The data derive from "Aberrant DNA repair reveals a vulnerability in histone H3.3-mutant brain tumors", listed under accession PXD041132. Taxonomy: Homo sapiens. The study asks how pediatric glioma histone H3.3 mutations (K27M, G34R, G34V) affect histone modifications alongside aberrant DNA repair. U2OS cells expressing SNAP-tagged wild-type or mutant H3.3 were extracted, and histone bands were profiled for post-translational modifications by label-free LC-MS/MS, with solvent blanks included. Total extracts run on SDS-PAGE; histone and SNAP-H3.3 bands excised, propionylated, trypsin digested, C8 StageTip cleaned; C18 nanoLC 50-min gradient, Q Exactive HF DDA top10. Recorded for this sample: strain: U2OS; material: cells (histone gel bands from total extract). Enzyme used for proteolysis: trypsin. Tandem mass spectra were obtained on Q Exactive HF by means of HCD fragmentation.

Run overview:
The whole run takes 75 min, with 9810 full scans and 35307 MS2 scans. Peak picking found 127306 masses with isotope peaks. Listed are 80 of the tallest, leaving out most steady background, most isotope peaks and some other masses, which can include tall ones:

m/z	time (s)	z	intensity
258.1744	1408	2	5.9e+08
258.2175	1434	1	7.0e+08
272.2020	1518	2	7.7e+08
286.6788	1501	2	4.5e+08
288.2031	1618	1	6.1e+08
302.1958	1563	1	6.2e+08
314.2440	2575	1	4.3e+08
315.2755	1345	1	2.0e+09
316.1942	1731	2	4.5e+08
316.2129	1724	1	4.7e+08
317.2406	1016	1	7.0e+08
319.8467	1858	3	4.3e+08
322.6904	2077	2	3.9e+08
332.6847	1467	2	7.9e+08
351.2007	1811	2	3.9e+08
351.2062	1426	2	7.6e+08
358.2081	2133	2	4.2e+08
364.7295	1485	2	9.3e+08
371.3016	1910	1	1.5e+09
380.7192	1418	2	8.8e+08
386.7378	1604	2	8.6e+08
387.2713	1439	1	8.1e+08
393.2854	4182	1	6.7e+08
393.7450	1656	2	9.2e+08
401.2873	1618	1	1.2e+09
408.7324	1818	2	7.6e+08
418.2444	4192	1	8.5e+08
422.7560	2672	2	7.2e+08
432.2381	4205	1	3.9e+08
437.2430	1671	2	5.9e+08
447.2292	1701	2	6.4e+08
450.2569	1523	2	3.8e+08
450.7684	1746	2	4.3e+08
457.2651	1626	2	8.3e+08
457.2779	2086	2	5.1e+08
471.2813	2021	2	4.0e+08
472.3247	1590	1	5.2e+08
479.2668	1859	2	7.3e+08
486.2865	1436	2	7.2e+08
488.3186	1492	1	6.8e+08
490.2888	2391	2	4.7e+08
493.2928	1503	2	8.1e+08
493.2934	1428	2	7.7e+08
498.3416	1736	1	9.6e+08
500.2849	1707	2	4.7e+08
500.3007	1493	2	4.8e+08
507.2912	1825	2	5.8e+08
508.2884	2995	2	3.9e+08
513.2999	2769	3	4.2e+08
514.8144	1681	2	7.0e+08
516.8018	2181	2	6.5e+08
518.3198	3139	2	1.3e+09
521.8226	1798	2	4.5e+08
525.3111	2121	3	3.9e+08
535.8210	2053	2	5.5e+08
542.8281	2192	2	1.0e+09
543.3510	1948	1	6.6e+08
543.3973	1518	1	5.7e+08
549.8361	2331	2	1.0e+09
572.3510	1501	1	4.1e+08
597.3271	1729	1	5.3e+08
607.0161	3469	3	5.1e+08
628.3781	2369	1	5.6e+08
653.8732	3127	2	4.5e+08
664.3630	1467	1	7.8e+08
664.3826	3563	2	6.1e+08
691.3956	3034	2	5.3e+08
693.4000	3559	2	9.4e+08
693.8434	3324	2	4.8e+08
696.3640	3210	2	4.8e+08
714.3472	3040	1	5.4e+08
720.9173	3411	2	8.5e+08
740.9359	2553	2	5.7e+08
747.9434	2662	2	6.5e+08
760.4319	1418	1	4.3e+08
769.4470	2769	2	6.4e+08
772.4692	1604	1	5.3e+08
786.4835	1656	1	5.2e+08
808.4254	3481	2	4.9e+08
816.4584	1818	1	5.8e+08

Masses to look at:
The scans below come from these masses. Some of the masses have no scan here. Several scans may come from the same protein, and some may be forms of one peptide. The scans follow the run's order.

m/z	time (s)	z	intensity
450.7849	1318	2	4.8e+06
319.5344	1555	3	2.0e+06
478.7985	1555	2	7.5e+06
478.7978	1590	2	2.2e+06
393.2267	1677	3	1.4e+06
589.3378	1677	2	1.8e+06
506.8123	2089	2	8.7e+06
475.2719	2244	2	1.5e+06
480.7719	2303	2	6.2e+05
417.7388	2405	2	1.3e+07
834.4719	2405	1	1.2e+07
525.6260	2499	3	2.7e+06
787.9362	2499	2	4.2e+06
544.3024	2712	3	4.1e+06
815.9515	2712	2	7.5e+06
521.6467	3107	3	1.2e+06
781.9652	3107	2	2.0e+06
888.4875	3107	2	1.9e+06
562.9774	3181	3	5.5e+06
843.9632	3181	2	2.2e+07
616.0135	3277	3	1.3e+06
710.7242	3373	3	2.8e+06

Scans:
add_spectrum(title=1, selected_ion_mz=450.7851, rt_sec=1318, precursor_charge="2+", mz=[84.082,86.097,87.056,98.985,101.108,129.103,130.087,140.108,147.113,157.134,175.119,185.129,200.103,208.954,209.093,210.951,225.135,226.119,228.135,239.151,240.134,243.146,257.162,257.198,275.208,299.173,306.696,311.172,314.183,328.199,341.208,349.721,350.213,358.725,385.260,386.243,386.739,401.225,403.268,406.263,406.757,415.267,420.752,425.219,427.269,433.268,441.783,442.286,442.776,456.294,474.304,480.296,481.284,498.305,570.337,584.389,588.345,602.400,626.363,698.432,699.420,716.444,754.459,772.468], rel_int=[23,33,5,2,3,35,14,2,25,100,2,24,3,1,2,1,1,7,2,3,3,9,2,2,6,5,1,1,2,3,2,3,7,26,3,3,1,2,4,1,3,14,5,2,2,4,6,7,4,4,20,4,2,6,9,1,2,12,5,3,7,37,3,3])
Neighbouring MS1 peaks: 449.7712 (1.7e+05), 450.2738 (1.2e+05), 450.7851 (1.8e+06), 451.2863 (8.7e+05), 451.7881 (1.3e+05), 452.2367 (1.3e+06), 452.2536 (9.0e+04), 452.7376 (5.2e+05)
Best hit: AINKAQKK
Confidence: 0.99
Source protein: Histone H2B type 1-M (H2BC14, Q99879)
Annotation: 84.082 K-NH3 immonium; 86.097 L/I immonium; 87.056 N immonium; 101.108 K immonium; 129.103 y1-H2O+; 130.087 y1-NH3+; 147.113 y1+; 157.134 a2+; 185.129 b2+; 200.103 internal AQ; 228.135 internal IN; 243.146 internal NK; 257.162 internal QK; 257.198 y2-H2O+; 275.208 y2+; 299.173 b3+; 314.183 internal NKA; 328.199 internal KAQ; 350.213 y6-NH3++; 358.725 y6++; 385.260 y3-H2O+; 386.243 y3-NH3+; 403.268 y3+; 406.757 y7-NH3++; 415.267 y7++; 427.269 b4+; 441.783 p-H2O++; 442.286 p-H2O++ iso1; 456.294 y4-H2O+; 474.304 y4+; 480.296 b5-H2O+; 498.305 b5+; 602.400 y5+; 626.363 b6+; 699.420 y6-NH3+; 716.444 y6+; 754.459 b7+

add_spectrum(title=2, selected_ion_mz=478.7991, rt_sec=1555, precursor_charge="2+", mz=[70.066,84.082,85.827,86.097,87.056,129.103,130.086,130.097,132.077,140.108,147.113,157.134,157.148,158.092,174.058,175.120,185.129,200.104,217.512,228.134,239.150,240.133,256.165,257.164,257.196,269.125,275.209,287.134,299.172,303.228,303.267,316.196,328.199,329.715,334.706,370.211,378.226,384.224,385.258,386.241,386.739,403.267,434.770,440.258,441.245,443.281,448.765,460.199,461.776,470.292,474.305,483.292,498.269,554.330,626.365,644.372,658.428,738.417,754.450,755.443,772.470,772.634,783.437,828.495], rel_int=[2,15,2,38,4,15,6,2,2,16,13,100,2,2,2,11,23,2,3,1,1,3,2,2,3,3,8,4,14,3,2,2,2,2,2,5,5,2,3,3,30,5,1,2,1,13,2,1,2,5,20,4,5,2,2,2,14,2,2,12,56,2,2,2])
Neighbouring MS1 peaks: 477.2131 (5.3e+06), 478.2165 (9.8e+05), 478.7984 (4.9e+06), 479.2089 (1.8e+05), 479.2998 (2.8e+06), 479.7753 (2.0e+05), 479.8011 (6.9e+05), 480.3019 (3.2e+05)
Compared with scan 1, this peptide measures about 56.03 Da heavier. The peaks in common include scan 1's b2+, b3+, y1+, y2+, y3+ and y4+. Shifted by that mass, divided by the ion's charge: that scan's b4+ to 483.292, b5+ to 554.330, y5+ to 658.428, y6+ to 772.470, y6++ to 386.739.
Best hit: AINK[Propionyl]AQKK
Confidence: 0.90
Source protein: Histone H2B type 1-M (H2BC14, Q99879)
Annotation: 84.082 K-NH3 immonium; 86.097 L/I immonium; 87.056 N immonium; 129.103 y1-H2O+; 130.086 y1-NH3+; 147.113 y1+; 157.134 a2+; 185.129 b2+; 200.104 internal AQ; 228.134 internal IN; 256.165 internal K[Propionyl]A; 257.164 internal QK; 257.196 y2-H2O+; 275.209 y2+; 299.172 b3+; 328.199 internal AQK; 329.715 y5++; 370.211 internal NK[Propionyl]A; 378.226 y6-NH3++; 384.224 internal K[Propionyl]AQ; 385.258 y3-H2O+; 386.241 y3-NH3+; 386.739 y6++; 403.267 y3+; 434.770 y7-NH3++; 443.281 y7++; 474.305 y4+; 483.292 b4+; 498.269 internal NK[Propionyl]AQ; 554.330 b5+; 658.428 y5+; 755.443 y6-NH3+; 772.470 y6+

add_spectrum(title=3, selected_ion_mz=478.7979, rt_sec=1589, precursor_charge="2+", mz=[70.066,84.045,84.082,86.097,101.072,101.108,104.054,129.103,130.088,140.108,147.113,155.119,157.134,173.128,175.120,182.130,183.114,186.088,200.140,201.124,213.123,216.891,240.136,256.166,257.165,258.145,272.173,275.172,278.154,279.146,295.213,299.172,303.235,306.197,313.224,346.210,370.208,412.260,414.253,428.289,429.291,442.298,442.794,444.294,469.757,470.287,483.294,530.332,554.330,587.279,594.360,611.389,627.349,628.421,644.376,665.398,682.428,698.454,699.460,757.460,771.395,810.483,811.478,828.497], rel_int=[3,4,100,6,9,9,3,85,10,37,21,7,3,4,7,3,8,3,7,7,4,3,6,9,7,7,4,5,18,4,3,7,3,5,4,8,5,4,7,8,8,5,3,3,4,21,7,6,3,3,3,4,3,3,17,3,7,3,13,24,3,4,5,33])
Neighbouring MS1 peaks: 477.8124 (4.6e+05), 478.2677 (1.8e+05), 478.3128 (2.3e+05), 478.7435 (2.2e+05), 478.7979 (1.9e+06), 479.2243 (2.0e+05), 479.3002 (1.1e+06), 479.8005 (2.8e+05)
Best hit: KAINK[Propionyl]AQK
Confidence: 0.90
Source protein: Histone H2B type 1-M (H2BC14, Q99879)
Annotation: 84.045 Q-NH3 immonium; 84.082 K-NH3 immonium; 86.097 L/I immonium; 101.072 Q immonium; 101.108 a1+; 129.103 y1-H2O+; 130.088 y1-NH3+; 147.113 y1+; 182.130 b2-H2O+; 183.114 b2-NH3+; 200.140 b2+; 258.145 y2-NH3+; 275.172 y2+; 295.213 b3-H2O+; 299.172 internal AIN; 306.197 b5++; 313.224 b3+; 346.210 y3+; 370.208 internal NK[Propionyl]A; 412.260 internal INK[Propionyl]; 470.287 p-NH3++; 483.294 internal AINK[Propionyl]; 530.332 y4+; 594.360 b5-NH3+; 611.389 b5+; 627.349 y5-NH3+; 644.376 y5+; 665.398 b6-NH3+; 682.428 b6+; 757.460 y6+; 810.483 b7+; 811.478 y7-NH3+; 828.497 y7+

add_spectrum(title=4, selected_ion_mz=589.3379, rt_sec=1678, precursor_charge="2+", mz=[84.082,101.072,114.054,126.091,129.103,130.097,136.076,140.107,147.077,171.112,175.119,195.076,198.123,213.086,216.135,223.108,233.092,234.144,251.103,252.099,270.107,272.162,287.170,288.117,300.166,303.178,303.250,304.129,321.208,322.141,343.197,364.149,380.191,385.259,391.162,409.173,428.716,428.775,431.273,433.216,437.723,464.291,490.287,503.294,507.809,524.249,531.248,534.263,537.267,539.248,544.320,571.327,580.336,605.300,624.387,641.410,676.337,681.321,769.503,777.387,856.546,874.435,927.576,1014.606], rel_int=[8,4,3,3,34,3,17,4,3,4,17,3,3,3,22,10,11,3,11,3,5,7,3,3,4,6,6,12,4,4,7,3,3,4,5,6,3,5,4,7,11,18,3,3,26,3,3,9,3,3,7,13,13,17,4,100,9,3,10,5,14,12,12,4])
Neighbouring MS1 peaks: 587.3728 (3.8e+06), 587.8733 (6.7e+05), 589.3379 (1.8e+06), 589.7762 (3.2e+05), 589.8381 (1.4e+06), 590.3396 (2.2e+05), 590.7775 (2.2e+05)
Best hit: YSASKPLKGAR
Confidence: 0.99
Source protein: Adenosylhomocysteinase (AHCY, P23526)
Annotation: 84.082 K-NH3 immonium; 136.076 Y immonium; 175.119 y1+; 198.123 internal SK-H2O; 216.135 internal SK; 223.108 a2+; 233.092 b2-H2O+; 251.103 b2+; 287.170 internal ASK; 303.178 y3+; 304.129 b3-H2O+; 321.208 y6++; 322.141 b3+; 385.259 y7++; 391.162 b4-H2O+; 409.173 b4+; 428.775 y8++; 431.273 y4+; 464.291 y9++; 507.809 y10++; 537.267 b5+; 580.336 p-H2O++; 624.387 y6-NH3+; 641.410 y6+; 769.503 y7+; 856.546 y8+; 927.576 y9+; 1014.606 y10+

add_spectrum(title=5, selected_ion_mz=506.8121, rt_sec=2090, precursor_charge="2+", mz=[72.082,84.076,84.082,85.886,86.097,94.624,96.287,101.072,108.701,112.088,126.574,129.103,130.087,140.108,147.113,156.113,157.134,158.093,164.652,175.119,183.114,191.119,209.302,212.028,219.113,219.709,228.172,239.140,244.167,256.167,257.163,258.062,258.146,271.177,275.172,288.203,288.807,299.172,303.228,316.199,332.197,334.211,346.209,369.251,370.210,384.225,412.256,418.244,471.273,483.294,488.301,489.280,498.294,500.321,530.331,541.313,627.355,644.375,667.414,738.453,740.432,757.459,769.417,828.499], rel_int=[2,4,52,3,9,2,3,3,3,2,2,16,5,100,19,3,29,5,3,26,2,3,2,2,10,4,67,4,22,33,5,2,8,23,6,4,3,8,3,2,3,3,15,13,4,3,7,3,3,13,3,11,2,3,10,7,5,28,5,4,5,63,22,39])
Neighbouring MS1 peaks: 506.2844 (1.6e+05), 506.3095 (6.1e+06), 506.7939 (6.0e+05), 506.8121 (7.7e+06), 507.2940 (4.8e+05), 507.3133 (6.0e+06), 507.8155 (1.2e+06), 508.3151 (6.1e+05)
Relative to scan 3, this peptide measures about 56.03 Da heavier. Recurring here: scan 3's y1+, y2+, y3+, y4+, y5+, y6+ and y7+. Shifted by that mass, divided by the ion's charge: scan 3's b2+ to 256.167, b3+ to 369.251, b5+ to 667.414, b5++ to 334.211, b6+ to 738.453.
Best hit: K[Propionyl]AINK[Propionyl]AQK
Confidence: 0.70
Next best: [Propionyl]-KAINK[Propionyl]AQK [0.20]
Source protein: Histone H2B type 1-M (H2BC14, Q99879)
Annotation for the first candidate: 84.082 K-NH3 immonium; 86.097 L/I immonium; 101.072 Q immonium; 129.103 y1-H2O+; 130.087 y1-NH3+; 147.113 y1+; 157.134 a1+; 228.172 a2+; 239.140 b2-NH3+; 256.167 b2+; 257.163 y2-H2O+; 258.146 y2-NH3+; 271.177 internal NK[Propionyl]-CO; 275.172 y2+; 299.172 internal NK[Propionyl]; 334.211 b5++; 346.209 y3+; 369.251 b3+; 370.210 internal NK[Propionyl]A; 384.225 internal K[Propionyl]AQ; 412.256 internal INK[Propionyl]; 483.294 b4+; 530.331 y4+; 644.375 y5+; 667.414 b5+; 738.453 b6+; 740.432 y6-NH3+; 757.459 y6+; 828.499 y7+

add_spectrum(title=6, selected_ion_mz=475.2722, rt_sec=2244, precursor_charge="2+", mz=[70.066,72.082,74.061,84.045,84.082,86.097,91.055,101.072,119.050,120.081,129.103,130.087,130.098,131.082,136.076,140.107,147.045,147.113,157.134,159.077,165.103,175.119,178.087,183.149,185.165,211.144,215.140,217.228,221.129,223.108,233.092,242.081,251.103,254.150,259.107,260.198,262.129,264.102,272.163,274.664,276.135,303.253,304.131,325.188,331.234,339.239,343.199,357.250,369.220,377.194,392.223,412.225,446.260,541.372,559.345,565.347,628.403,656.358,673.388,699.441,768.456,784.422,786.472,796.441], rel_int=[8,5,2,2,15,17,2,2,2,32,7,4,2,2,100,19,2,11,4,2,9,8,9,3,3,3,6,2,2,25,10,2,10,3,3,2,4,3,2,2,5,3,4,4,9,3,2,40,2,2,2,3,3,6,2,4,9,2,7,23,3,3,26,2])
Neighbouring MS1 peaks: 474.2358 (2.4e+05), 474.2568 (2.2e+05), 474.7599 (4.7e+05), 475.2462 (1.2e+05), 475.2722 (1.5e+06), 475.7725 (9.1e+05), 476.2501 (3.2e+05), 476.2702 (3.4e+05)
Compared with scan 4, this peptide measures about 228.13 Da lighter. The peaks in common include scan 4's b2+. Moved by the same mass: scan 4's y7+ to 541.372 (y4+ here), y8+ to 628.403 (y5+ here), y9+ to 699.441 (y6+ here), y10+ to 786.472 (y7+ here).
Best hit: YSASK[Propionyl]PLK
Confidence: 0.90
Source protein: Adenosylhomocysteinase (AHCY, P23526)
Annotation: 70.066 P immonium; 84.082 K-NH3 immonium; 86.097 L/I immonium; 129.103 y1-H2O+; 130.087 y1-NH3+; 131.082 internal SA-CO; 136.076 Y immonium; 147.113 y1+; 159.077 internal SA; 183.149 internal PL-CO; 211.144 internal PL; 223.108 a2+; 233.092 b2-H2O+; 251.103 b2+; 254.150 internal SK[Propionyl]-H2O; 260.198 y2+; 272.163 internal SK[Propionyl]; 304.131 b3-H2O+; 325.188 internal ASK[Propionyl]-H2O; 339.239 y3-H2O+; 343.199 internal ASK[Propionyl]; 357.250 y3+; 541.372 y4+; 628.403 y5+; 699.441 y6+; 768.456 y7-H2O+; 786.472 y7+

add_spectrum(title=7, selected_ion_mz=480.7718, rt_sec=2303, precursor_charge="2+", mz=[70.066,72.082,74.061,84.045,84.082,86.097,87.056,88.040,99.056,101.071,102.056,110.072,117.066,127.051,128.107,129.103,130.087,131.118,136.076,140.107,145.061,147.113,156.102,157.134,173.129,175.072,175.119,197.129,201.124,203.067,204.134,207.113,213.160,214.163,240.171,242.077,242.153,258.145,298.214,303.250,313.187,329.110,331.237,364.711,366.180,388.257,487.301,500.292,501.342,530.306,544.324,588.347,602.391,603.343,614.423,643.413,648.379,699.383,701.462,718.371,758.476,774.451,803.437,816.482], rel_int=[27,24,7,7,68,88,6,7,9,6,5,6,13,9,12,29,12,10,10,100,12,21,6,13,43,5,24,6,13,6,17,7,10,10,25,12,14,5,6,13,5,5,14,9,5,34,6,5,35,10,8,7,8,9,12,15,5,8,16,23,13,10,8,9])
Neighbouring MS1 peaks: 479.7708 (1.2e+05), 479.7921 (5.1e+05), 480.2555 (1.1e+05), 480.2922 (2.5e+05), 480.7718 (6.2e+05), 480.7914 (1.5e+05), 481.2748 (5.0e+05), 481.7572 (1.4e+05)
Best hit: GSDSLIK[Propionyl]GK
Confidence: 0.90
Source protein: Prohibitin-2 (PHB2, Q99623)
Annotation: 84.082 K-NH3 immonium; 86.097 L/I immonium; 88.040 D immonium; 117.066 a2+; 127.051 b2-H2O+; 129.103 y1-H2O+; 130.087 y1-NH3+; 145.061 b2+; 147.113 y1+; 204.134 y2+; 242.077 b3-H2O+; 329.110 b4-H2O+; 388.257 y3+; 501.342 y4+; 614.423 y5+; 701.462 y6+; 816.482 y7+

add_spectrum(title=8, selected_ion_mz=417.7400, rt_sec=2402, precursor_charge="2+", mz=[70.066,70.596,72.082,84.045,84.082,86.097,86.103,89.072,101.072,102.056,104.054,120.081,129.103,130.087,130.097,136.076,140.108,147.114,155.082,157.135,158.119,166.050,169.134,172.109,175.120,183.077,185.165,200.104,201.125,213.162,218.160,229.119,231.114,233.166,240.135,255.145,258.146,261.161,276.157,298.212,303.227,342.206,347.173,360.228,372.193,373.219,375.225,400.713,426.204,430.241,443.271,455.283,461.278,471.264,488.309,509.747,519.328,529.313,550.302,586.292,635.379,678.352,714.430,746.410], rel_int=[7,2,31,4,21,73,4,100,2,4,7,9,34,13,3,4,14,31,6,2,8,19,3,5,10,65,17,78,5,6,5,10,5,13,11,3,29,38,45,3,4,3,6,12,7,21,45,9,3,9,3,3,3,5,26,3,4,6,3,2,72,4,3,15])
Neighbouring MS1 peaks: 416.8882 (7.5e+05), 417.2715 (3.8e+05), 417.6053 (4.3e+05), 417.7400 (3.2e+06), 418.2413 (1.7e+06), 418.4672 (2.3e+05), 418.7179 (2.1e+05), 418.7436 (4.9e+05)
Best hit: AQFLVEK
Confidence: 0.98
Source protein: Prohibitin-2 (PHB2, Q99623)
Annotation: 72.082 V immonium; 84.045 E-H2O immonium; 84.082 K-NH3 immonium; 86.097 L/I immonium; 101.072 Q immonium; 102.056 E immonium; 120.081 F immonium; 129.103 y1-H2O+; 130.087 y1-NH3+; 147.114 y1+; 172.109 a2+; 183.077 b2-NH3+; 185.165 internal LV-CO; 200.104 b2+; 201.125 internal VE-CO; 213.162 internal LV; 229.119 internal VE; 233.166 internal FL-CO; 258.146 y2-H2O+; 261.161 internal FL; 276.157 y2+; 342.206 internal LVE; 347.173 b3+; 360.228 internal FLV; 373.219 y6-H2O++; 375.225 y3+; 488.309 y4+; 635.379 y5+; 746.410 y6-NH3+

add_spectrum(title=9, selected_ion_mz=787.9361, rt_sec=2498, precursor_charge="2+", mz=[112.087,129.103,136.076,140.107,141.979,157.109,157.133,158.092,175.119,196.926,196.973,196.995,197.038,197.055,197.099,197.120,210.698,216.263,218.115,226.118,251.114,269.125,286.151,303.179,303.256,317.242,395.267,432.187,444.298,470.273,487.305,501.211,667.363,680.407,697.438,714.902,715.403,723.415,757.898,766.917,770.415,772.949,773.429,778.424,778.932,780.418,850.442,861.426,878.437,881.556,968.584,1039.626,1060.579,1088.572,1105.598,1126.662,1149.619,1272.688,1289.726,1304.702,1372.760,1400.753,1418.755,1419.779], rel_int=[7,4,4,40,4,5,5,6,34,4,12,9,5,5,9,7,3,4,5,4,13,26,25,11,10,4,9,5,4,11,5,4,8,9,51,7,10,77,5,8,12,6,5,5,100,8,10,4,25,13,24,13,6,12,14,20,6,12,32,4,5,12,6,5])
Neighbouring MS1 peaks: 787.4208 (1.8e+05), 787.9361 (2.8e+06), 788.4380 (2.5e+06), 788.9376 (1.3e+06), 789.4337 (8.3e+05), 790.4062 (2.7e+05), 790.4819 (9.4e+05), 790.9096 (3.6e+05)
Best hit: ERYSASK[Propionyl]PLK[Propionyl]GAR
Confidence: 0.90
Source protein: Adenosylhomocysteinase (AHCY, P23526)
Annotation: 112.087 R-NH3 immonium; 136.076 Y immonium; 157.109 y1-H2O+; 158.092 y1-NH3+; 175.119 y1+; 269.125 b2-NH3+; 286.151 b2+; 303.179 y3+; 395.267 internal K[Propionyl]PL; 432.187 b3-NH3+; 470.273 y4-NH3+; 487.305 y4+; 680.407 y6-NH3+; 697.438 y6+; 714.902 y12-NH3++; 715.403 y12-NH3++ iso1; 723.415 y12++; 778.932 p-H2O++; 850.442 a7+; 878.437 b7+; 881.556 y7+; 968.584 y8+; 1039.626 y9+; 1060.579 a9+; 1088.572 b9+; 1126.662 y10+; 1272.688 b10+; 1289.726 y11+; 1372.760 a12+; 1400.753 b12+

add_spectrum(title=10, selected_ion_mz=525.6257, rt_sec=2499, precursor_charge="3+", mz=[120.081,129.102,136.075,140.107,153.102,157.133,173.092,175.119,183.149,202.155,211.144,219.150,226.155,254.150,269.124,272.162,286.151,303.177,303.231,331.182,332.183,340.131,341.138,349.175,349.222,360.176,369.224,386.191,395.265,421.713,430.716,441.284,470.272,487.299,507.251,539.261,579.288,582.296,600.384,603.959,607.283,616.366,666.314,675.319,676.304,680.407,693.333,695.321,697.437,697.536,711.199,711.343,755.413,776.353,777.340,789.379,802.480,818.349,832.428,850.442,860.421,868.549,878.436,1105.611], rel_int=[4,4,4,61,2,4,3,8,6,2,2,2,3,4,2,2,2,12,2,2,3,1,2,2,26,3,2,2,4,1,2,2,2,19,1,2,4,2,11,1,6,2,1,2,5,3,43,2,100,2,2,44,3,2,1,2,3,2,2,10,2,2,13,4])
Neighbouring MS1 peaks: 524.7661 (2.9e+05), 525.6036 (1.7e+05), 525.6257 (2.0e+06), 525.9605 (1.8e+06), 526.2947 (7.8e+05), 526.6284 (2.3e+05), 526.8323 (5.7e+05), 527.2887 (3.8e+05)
Same neutral mass as scan 9, at another charge and at about the same time. The peaks in common include scan 9's b2+, b7+, y1+, y3+, y4+ and y6+.
Best hit: ERYSASK[Propionyl]PLK[Propionyl]GAR
Confidence: 0.90
Source protein: Adenosylhomocysteinase (AHCY, P23526)
Annotation: 136.075 Y immonium; 175.119 y1+; 183.149 internal PL-CO; 211.144 internal PL; 254.150 internal SK[Propionyl]-H2O; 269.124 b2-NH3+; 272.162 internal SK[Propionyl]; 286.151 b2+; 303.177 y3+; 349.222 y6++; 395.265 internal K[Propionyl]PL; 430.716 b7-H2O++; 441.284 y7++; 470.272 y4-NH3+; 487.299 y4+; 579.288 a5+; 600.384 y5+; 607.283 b5+; 676.304 b6-H2O+; 680.407 y6-NH3+; 697.437 y6+; 850.442 a7+; 860.421 b7-H2O+; 878.436 b7+

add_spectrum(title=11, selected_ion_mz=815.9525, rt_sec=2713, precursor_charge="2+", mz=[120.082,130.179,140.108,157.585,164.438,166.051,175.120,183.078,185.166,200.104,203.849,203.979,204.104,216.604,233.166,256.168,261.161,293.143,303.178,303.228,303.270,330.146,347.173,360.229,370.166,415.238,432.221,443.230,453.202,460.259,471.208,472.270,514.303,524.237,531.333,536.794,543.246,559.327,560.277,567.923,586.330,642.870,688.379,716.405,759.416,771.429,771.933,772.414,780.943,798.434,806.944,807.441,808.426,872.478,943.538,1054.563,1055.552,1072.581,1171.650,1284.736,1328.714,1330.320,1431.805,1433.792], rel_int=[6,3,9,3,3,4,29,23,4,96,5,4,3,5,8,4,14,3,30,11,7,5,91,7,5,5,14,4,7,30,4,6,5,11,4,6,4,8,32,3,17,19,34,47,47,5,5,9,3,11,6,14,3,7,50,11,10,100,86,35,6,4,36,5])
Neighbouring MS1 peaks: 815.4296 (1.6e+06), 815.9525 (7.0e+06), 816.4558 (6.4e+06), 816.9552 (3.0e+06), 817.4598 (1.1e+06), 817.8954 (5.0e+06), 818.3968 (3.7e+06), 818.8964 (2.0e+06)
Relative to scan 8, the neutral mass is about 796.42 Da heavier. Shared peaks include that scan's b2+ and b3+. Moved by the same mass: scan 8's y2+ to 1072.581 (y8+ here), y3+ to 1171.650 (y9+ here), y4+ to 1284.736 (y10+ here), y5+ to 1431.805 (y11+ here).
Best hit: AQFLVEK[Propionyl]AKQEQR
Confidence: 0.90
Source protein: Prohibitin-2 (PHB2, Q99623)
Annotation: 120.082 F immonium; 175.120 y1+; 183.078 b2-NH3+; 200.104 b2+; 233.166 internal FL-CO; 256.168 internal K[Propionyl]A; 261.161 internal FL; 303.178 y2+; 330.146 b3-NH3+; 347.173 b3+; 360.229 internal FLV; 432.221 y3+; 443.230 b4-NH3+; 460.259 b4+; 472.270 b8++; 531.333 a5+; 536.794 y8++; 559.327 b5+; 560.277 y4+; 586.330 y9++; 642.870 y10++; 716.405 y11++; 759.416 y6+; 771.429 y12-H2O++; 771.933 y12-H2O++ iso1; 806.944 p-H2O++; 807.441 p-NH3++; 943.538 b8+; 1054.563 y8-H2O+; 1055.552 y8-NH3+; 1072.581 y8+; 1171.650 y9+; 1284.736 y10+; 1328.714 b11+; 1431.805 y11+

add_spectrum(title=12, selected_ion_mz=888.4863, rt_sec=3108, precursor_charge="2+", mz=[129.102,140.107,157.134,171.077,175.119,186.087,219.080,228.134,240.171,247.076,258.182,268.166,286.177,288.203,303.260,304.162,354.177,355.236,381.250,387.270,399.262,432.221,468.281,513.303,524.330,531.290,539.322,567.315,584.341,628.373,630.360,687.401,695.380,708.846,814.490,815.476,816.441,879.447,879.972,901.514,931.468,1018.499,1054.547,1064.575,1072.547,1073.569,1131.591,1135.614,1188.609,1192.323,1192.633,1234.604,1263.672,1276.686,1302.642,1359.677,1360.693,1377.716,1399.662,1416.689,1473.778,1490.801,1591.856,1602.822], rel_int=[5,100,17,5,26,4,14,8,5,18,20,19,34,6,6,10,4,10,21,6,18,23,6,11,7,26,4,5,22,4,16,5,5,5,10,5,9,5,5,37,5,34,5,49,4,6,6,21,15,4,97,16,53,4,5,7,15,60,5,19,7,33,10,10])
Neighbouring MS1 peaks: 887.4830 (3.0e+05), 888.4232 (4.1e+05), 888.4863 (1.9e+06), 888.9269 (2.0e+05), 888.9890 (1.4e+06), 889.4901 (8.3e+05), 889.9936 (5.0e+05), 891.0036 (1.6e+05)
Best hit: unidentified

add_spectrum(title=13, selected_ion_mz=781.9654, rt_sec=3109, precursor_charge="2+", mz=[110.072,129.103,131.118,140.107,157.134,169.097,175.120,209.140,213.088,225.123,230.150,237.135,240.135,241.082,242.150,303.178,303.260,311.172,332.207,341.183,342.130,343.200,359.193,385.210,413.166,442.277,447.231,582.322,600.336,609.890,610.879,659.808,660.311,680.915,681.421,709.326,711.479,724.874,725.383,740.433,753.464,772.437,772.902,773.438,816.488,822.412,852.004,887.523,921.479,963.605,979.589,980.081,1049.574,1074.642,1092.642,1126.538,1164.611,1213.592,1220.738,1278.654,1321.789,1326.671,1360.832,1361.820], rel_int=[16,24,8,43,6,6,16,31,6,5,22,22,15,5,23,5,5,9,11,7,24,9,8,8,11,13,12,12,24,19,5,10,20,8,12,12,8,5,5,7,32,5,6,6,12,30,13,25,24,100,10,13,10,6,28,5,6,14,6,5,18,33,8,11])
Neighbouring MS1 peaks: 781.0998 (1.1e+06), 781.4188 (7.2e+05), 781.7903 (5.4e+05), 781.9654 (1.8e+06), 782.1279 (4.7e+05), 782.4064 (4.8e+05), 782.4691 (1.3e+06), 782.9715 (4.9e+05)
Best hit: IQTKEPLPTLPLGR
Confidence: 0.99
Source protein: Serine protease HTRA2, mitochondrial (HTRA2, O43464)
Annotation: 175.120 y1+; 225.123 b2-NH3+; 242.150 b2+; 341.183 internal TKE-H2O; 343.200 b3+; 359.193 internal TKE; 442.277 y4+; 582.322 b5-H2O+; 600.336 b5+; 610.879 y11++; 753.464 y7+; 963.605 y9+; 1074.642 y10-H2O+; 1092.642 y10+; 1220.738 y11+; 1321.789 y12+

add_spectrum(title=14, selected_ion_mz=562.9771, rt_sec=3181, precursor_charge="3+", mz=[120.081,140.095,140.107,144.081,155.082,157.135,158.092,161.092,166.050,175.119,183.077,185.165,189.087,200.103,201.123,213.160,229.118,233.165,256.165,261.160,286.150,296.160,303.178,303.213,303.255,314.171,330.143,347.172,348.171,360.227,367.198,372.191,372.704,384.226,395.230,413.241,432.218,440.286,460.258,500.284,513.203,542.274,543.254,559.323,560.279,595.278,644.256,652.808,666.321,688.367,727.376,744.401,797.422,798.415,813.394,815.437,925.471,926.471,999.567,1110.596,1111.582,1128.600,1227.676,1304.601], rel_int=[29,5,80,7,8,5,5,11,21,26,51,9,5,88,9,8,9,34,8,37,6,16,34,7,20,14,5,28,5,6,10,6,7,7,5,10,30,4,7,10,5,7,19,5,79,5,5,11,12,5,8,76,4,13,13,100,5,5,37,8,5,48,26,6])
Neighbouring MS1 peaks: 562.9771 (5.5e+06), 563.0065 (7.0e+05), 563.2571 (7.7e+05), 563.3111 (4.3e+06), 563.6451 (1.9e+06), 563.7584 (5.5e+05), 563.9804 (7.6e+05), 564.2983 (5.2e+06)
Against scan 11, the neutral mass is about 56.02 Da heavier. Recurring here: that scan's b2+, b3+, b4+, b5+, y1+, y2+, y3+ and y4+. Shifted by that mass: that scan's y6+ to 815.437, y8+ to 1128.600, y9+ to 1227.676.
Best hit: AQFLVEK[Propionyl]AK[Propionyl]QEQR
Confidence: 0.90
Source protein: Prohibitin-2 (PHB2, Q99623)
Annotation: 120.081 F immonium; 158.092 y1-NH3+; 175.119 y1+; 183.077 b2-NH3+; 185.165 internal LV-CO; 200.103 b2+; 201.123 internal VE-CO; 213.160 internal LV; 229.118 internal VE; 233.165 internal FL-CO; 256.165 internal K[Propionyl]A; 261.160 internal FL; 286.150 y2-NH3+; 296.160 internal EK[Propionyl]-H2O; 303.178 y2+; 314.171 internal EK[Propionyl]; 330.143 b3-NH3+; 347.172 b3+; 360.227 internal FLV; 372.704 y5++; 384.226 internal AK[Propionyl]Q; 395.230 internal VEK[Propionyl]-H2O; 413.241 internal VEK[Propionyl]; 432.218 y3+; 440.286 internal K[Propionyl]AK[Propionyl]; 460.258 b4+; 500.284 y7++; 542.274 y4-H2O+; 543.254 y4-NH3+; 559.323 b5+; 560.279 y4+; 688.367 b6+; 727.376 y5-NH3+; 744.401 y5+; 797.422 y6-H2O+; 798.415 y6-NH3+; 815.437 y6+; 999.567 y7+; 1110.596 y8-H2O+; 1111.582 y8-NH3+; 1128.600 y8+; 1227.676 y9+

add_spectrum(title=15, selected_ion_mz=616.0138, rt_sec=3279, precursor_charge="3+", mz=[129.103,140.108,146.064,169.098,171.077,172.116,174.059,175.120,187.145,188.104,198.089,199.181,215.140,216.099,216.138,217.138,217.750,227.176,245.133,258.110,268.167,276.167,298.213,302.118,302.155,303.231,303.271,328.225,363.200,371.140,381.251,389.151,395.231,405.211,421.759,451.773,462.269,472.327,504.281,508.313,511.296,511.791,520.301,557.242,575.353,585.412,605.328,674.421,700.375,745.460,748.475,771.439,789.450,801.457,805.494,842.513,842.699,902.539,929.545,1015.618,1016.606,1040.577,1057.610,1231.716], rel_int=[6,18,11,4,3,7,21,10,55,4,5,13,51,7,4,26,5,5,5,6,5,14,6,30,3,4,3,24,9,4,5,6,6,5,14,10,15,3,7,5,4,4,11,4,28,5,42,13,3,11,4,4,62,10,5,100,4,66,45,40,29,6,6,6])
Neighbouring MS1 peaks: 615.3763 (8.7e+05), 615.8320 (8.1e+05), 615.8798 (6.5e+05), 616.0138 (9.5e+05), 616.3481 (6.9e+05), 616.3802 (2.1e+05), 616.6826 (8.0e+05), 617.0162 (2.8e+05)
Best hit: MLGEALSKNPGYIK[Propionyl]LR
Confidence: 0.90
Source protein: Prohibitin-2 (PHB2, Q99623)
Annotation: 175.120 y1+; 217.138 a2+; 245.133 b2+; 302.155 b3+; 451.773 y7++; 472.327 y3+; 585.412 y4+; 748.475 y5+; 801.457 y14++; 805.494 y6+; 902.539 y7+; 1016.606 y8+; 1231.716 y10+

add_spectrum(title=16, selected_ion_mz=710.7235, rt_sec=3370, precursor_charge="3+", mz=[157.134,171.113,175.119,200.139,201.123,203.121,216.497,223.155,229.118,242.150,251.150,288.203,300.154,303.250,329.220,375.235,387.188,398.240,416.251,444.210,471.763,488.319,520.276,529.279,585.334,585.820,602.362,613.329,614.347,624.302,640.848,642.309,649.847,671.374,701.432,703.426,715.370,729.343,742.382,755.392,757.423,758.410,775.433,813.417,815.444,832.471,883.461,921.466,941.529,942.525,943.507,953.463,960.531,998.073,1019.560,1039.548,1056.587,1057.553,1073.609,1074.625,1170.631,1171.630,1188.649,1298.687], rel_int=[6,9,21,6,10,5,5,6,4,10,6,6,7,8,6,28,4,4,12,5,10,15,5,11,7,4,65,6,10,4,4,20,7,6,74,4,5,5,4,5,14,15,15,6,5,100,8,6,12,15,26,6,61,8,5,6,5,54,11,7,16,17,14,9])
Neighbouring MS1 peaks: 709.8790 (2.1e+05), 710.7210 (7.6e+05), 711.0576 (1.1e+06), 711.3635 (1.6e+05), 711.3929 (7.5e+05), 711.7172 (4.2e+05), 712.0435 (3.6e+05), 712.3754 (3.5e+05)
Best hit: KISSPTGSK[Propionyl]DLQMVNISLR
Confidence: 0.90
Source protein: Prohibitin-2 (PHB2, Q99623)
Annotation: 175.119 y1+; 201.123 internal IS; 229.118 internal DL; 242.150 internal LQ; 288.203 y2+; 300.154 internal K[Propionyl]D; 329.220 b3+; 375.235 y3+; 387.188 internal SK[Propionyl]D; 398.240 b4-H2O+; 416.251 b4+; 444.210 internal GSK[Propionyl]D; 471.763 b9++; 488.319 y4+; 520.276 b10-H2O++; 529.279 b10++; 585.334 y5-NH3+; 585.820 b11++; 602.362 y5+; 614.347 b6+; 640.848 b12-H2O++; 642.309 internal PTGSK[Propionyl]D; 649.847 b12++; 671.374 b7+; 701.432 y6+; 715.370 b13++; 758.410 b8+; 813.417 b15-NH3++; 815.444 y7-NH3+; 832.471 y7+; 942.525 b9+; 943.507 y8-NH3+; 960.531 y8+; 1039.548 b10-H2O+; 1056.587 y9-NH3+; 1057.553 b10+; 1073.609 y9+; 1170.631 b11+; 1171.630 y10-NH3+; 1188.649 y10+; 1298.687 b12+

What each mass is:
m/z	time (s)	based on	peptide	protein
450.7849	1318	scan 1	AINKAQKK	H2BC14
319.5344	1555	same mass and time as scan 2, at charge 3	AINK[Propionyl]AQKK	H2BC14
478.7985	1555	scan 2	AINK[Propionyl]AQKK	H2BC14
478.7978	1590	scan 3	KAINK[Propionyl]AQK	H2BC14
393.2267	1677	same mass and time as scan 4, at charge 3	YSASKPLKGAR	AHCY
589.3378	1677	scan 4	YSASKPLKGAR	AHCY
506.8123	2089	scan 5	K[Propionyl]AINK[Propionyl]AQK (site uncertain)	H2BC14
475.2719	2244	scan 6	YSASK[Propionyl]PLK	AHCY
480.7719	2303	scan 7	GSDSLIK[Propionyl]GK	PHB2
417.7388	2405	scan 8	AQFLVEK	PHB2
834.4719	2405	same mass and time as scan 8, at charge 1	AQFLVEK	PHB2
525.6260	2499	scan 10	ERYSASK[Propionyl]PLK[Propionyl]GAR	AHCY
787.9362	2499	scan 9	ERYSASK[Propionyl]PLK[Propionyl]GAR	AHCY
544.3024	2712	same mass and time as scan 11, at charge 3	AQFLVEK[Propionyl]AKQEQR	PHB2
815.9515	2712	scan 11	AQFLVEK[Propionyl]AKQEQR	PHB2
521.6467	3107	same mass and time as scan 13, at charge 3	IQTKEPLPTLPLGR	HTRA2
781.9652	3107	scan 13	IQTKEPLPTLPLGR	HTRA2
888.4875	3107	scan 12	unknown	-
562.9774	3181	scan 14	AQFLVEK[Propionyl]AK[Propionyl]QEQR	PHB2
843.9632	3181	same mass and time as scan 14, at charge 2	AQFLVEK[Propionyl]AK[Propionyl]QEQR	PHB2
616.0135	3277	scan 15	MLGEALSKNPGYIK[Propionyl]LR	PHB2
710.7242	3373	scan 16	KISSPTGSK[Propionyl]DLQMVNISLR	PHB2

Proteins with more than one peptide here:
- Scans 1, 2, 3 and 5: 2 peptides of Histone H2B type 1-M (H2BC14, Q99879). These scans cover residues 17-25 of its 126 residues.
- Scans 4, 6, 9 and 10: 3 peptides of Adenosylhomocysteinase (AHCY, P23526). These scans cover residues 37-49 of its 432 residues.
- Scans 7, 8, 11, 14, 15 and 16: 5 peptides of Prohibitin-2 (PHB2, Q99623). These scans cover residues 89-107, 210-222, 237-252 and 290-298 of its 299 residues.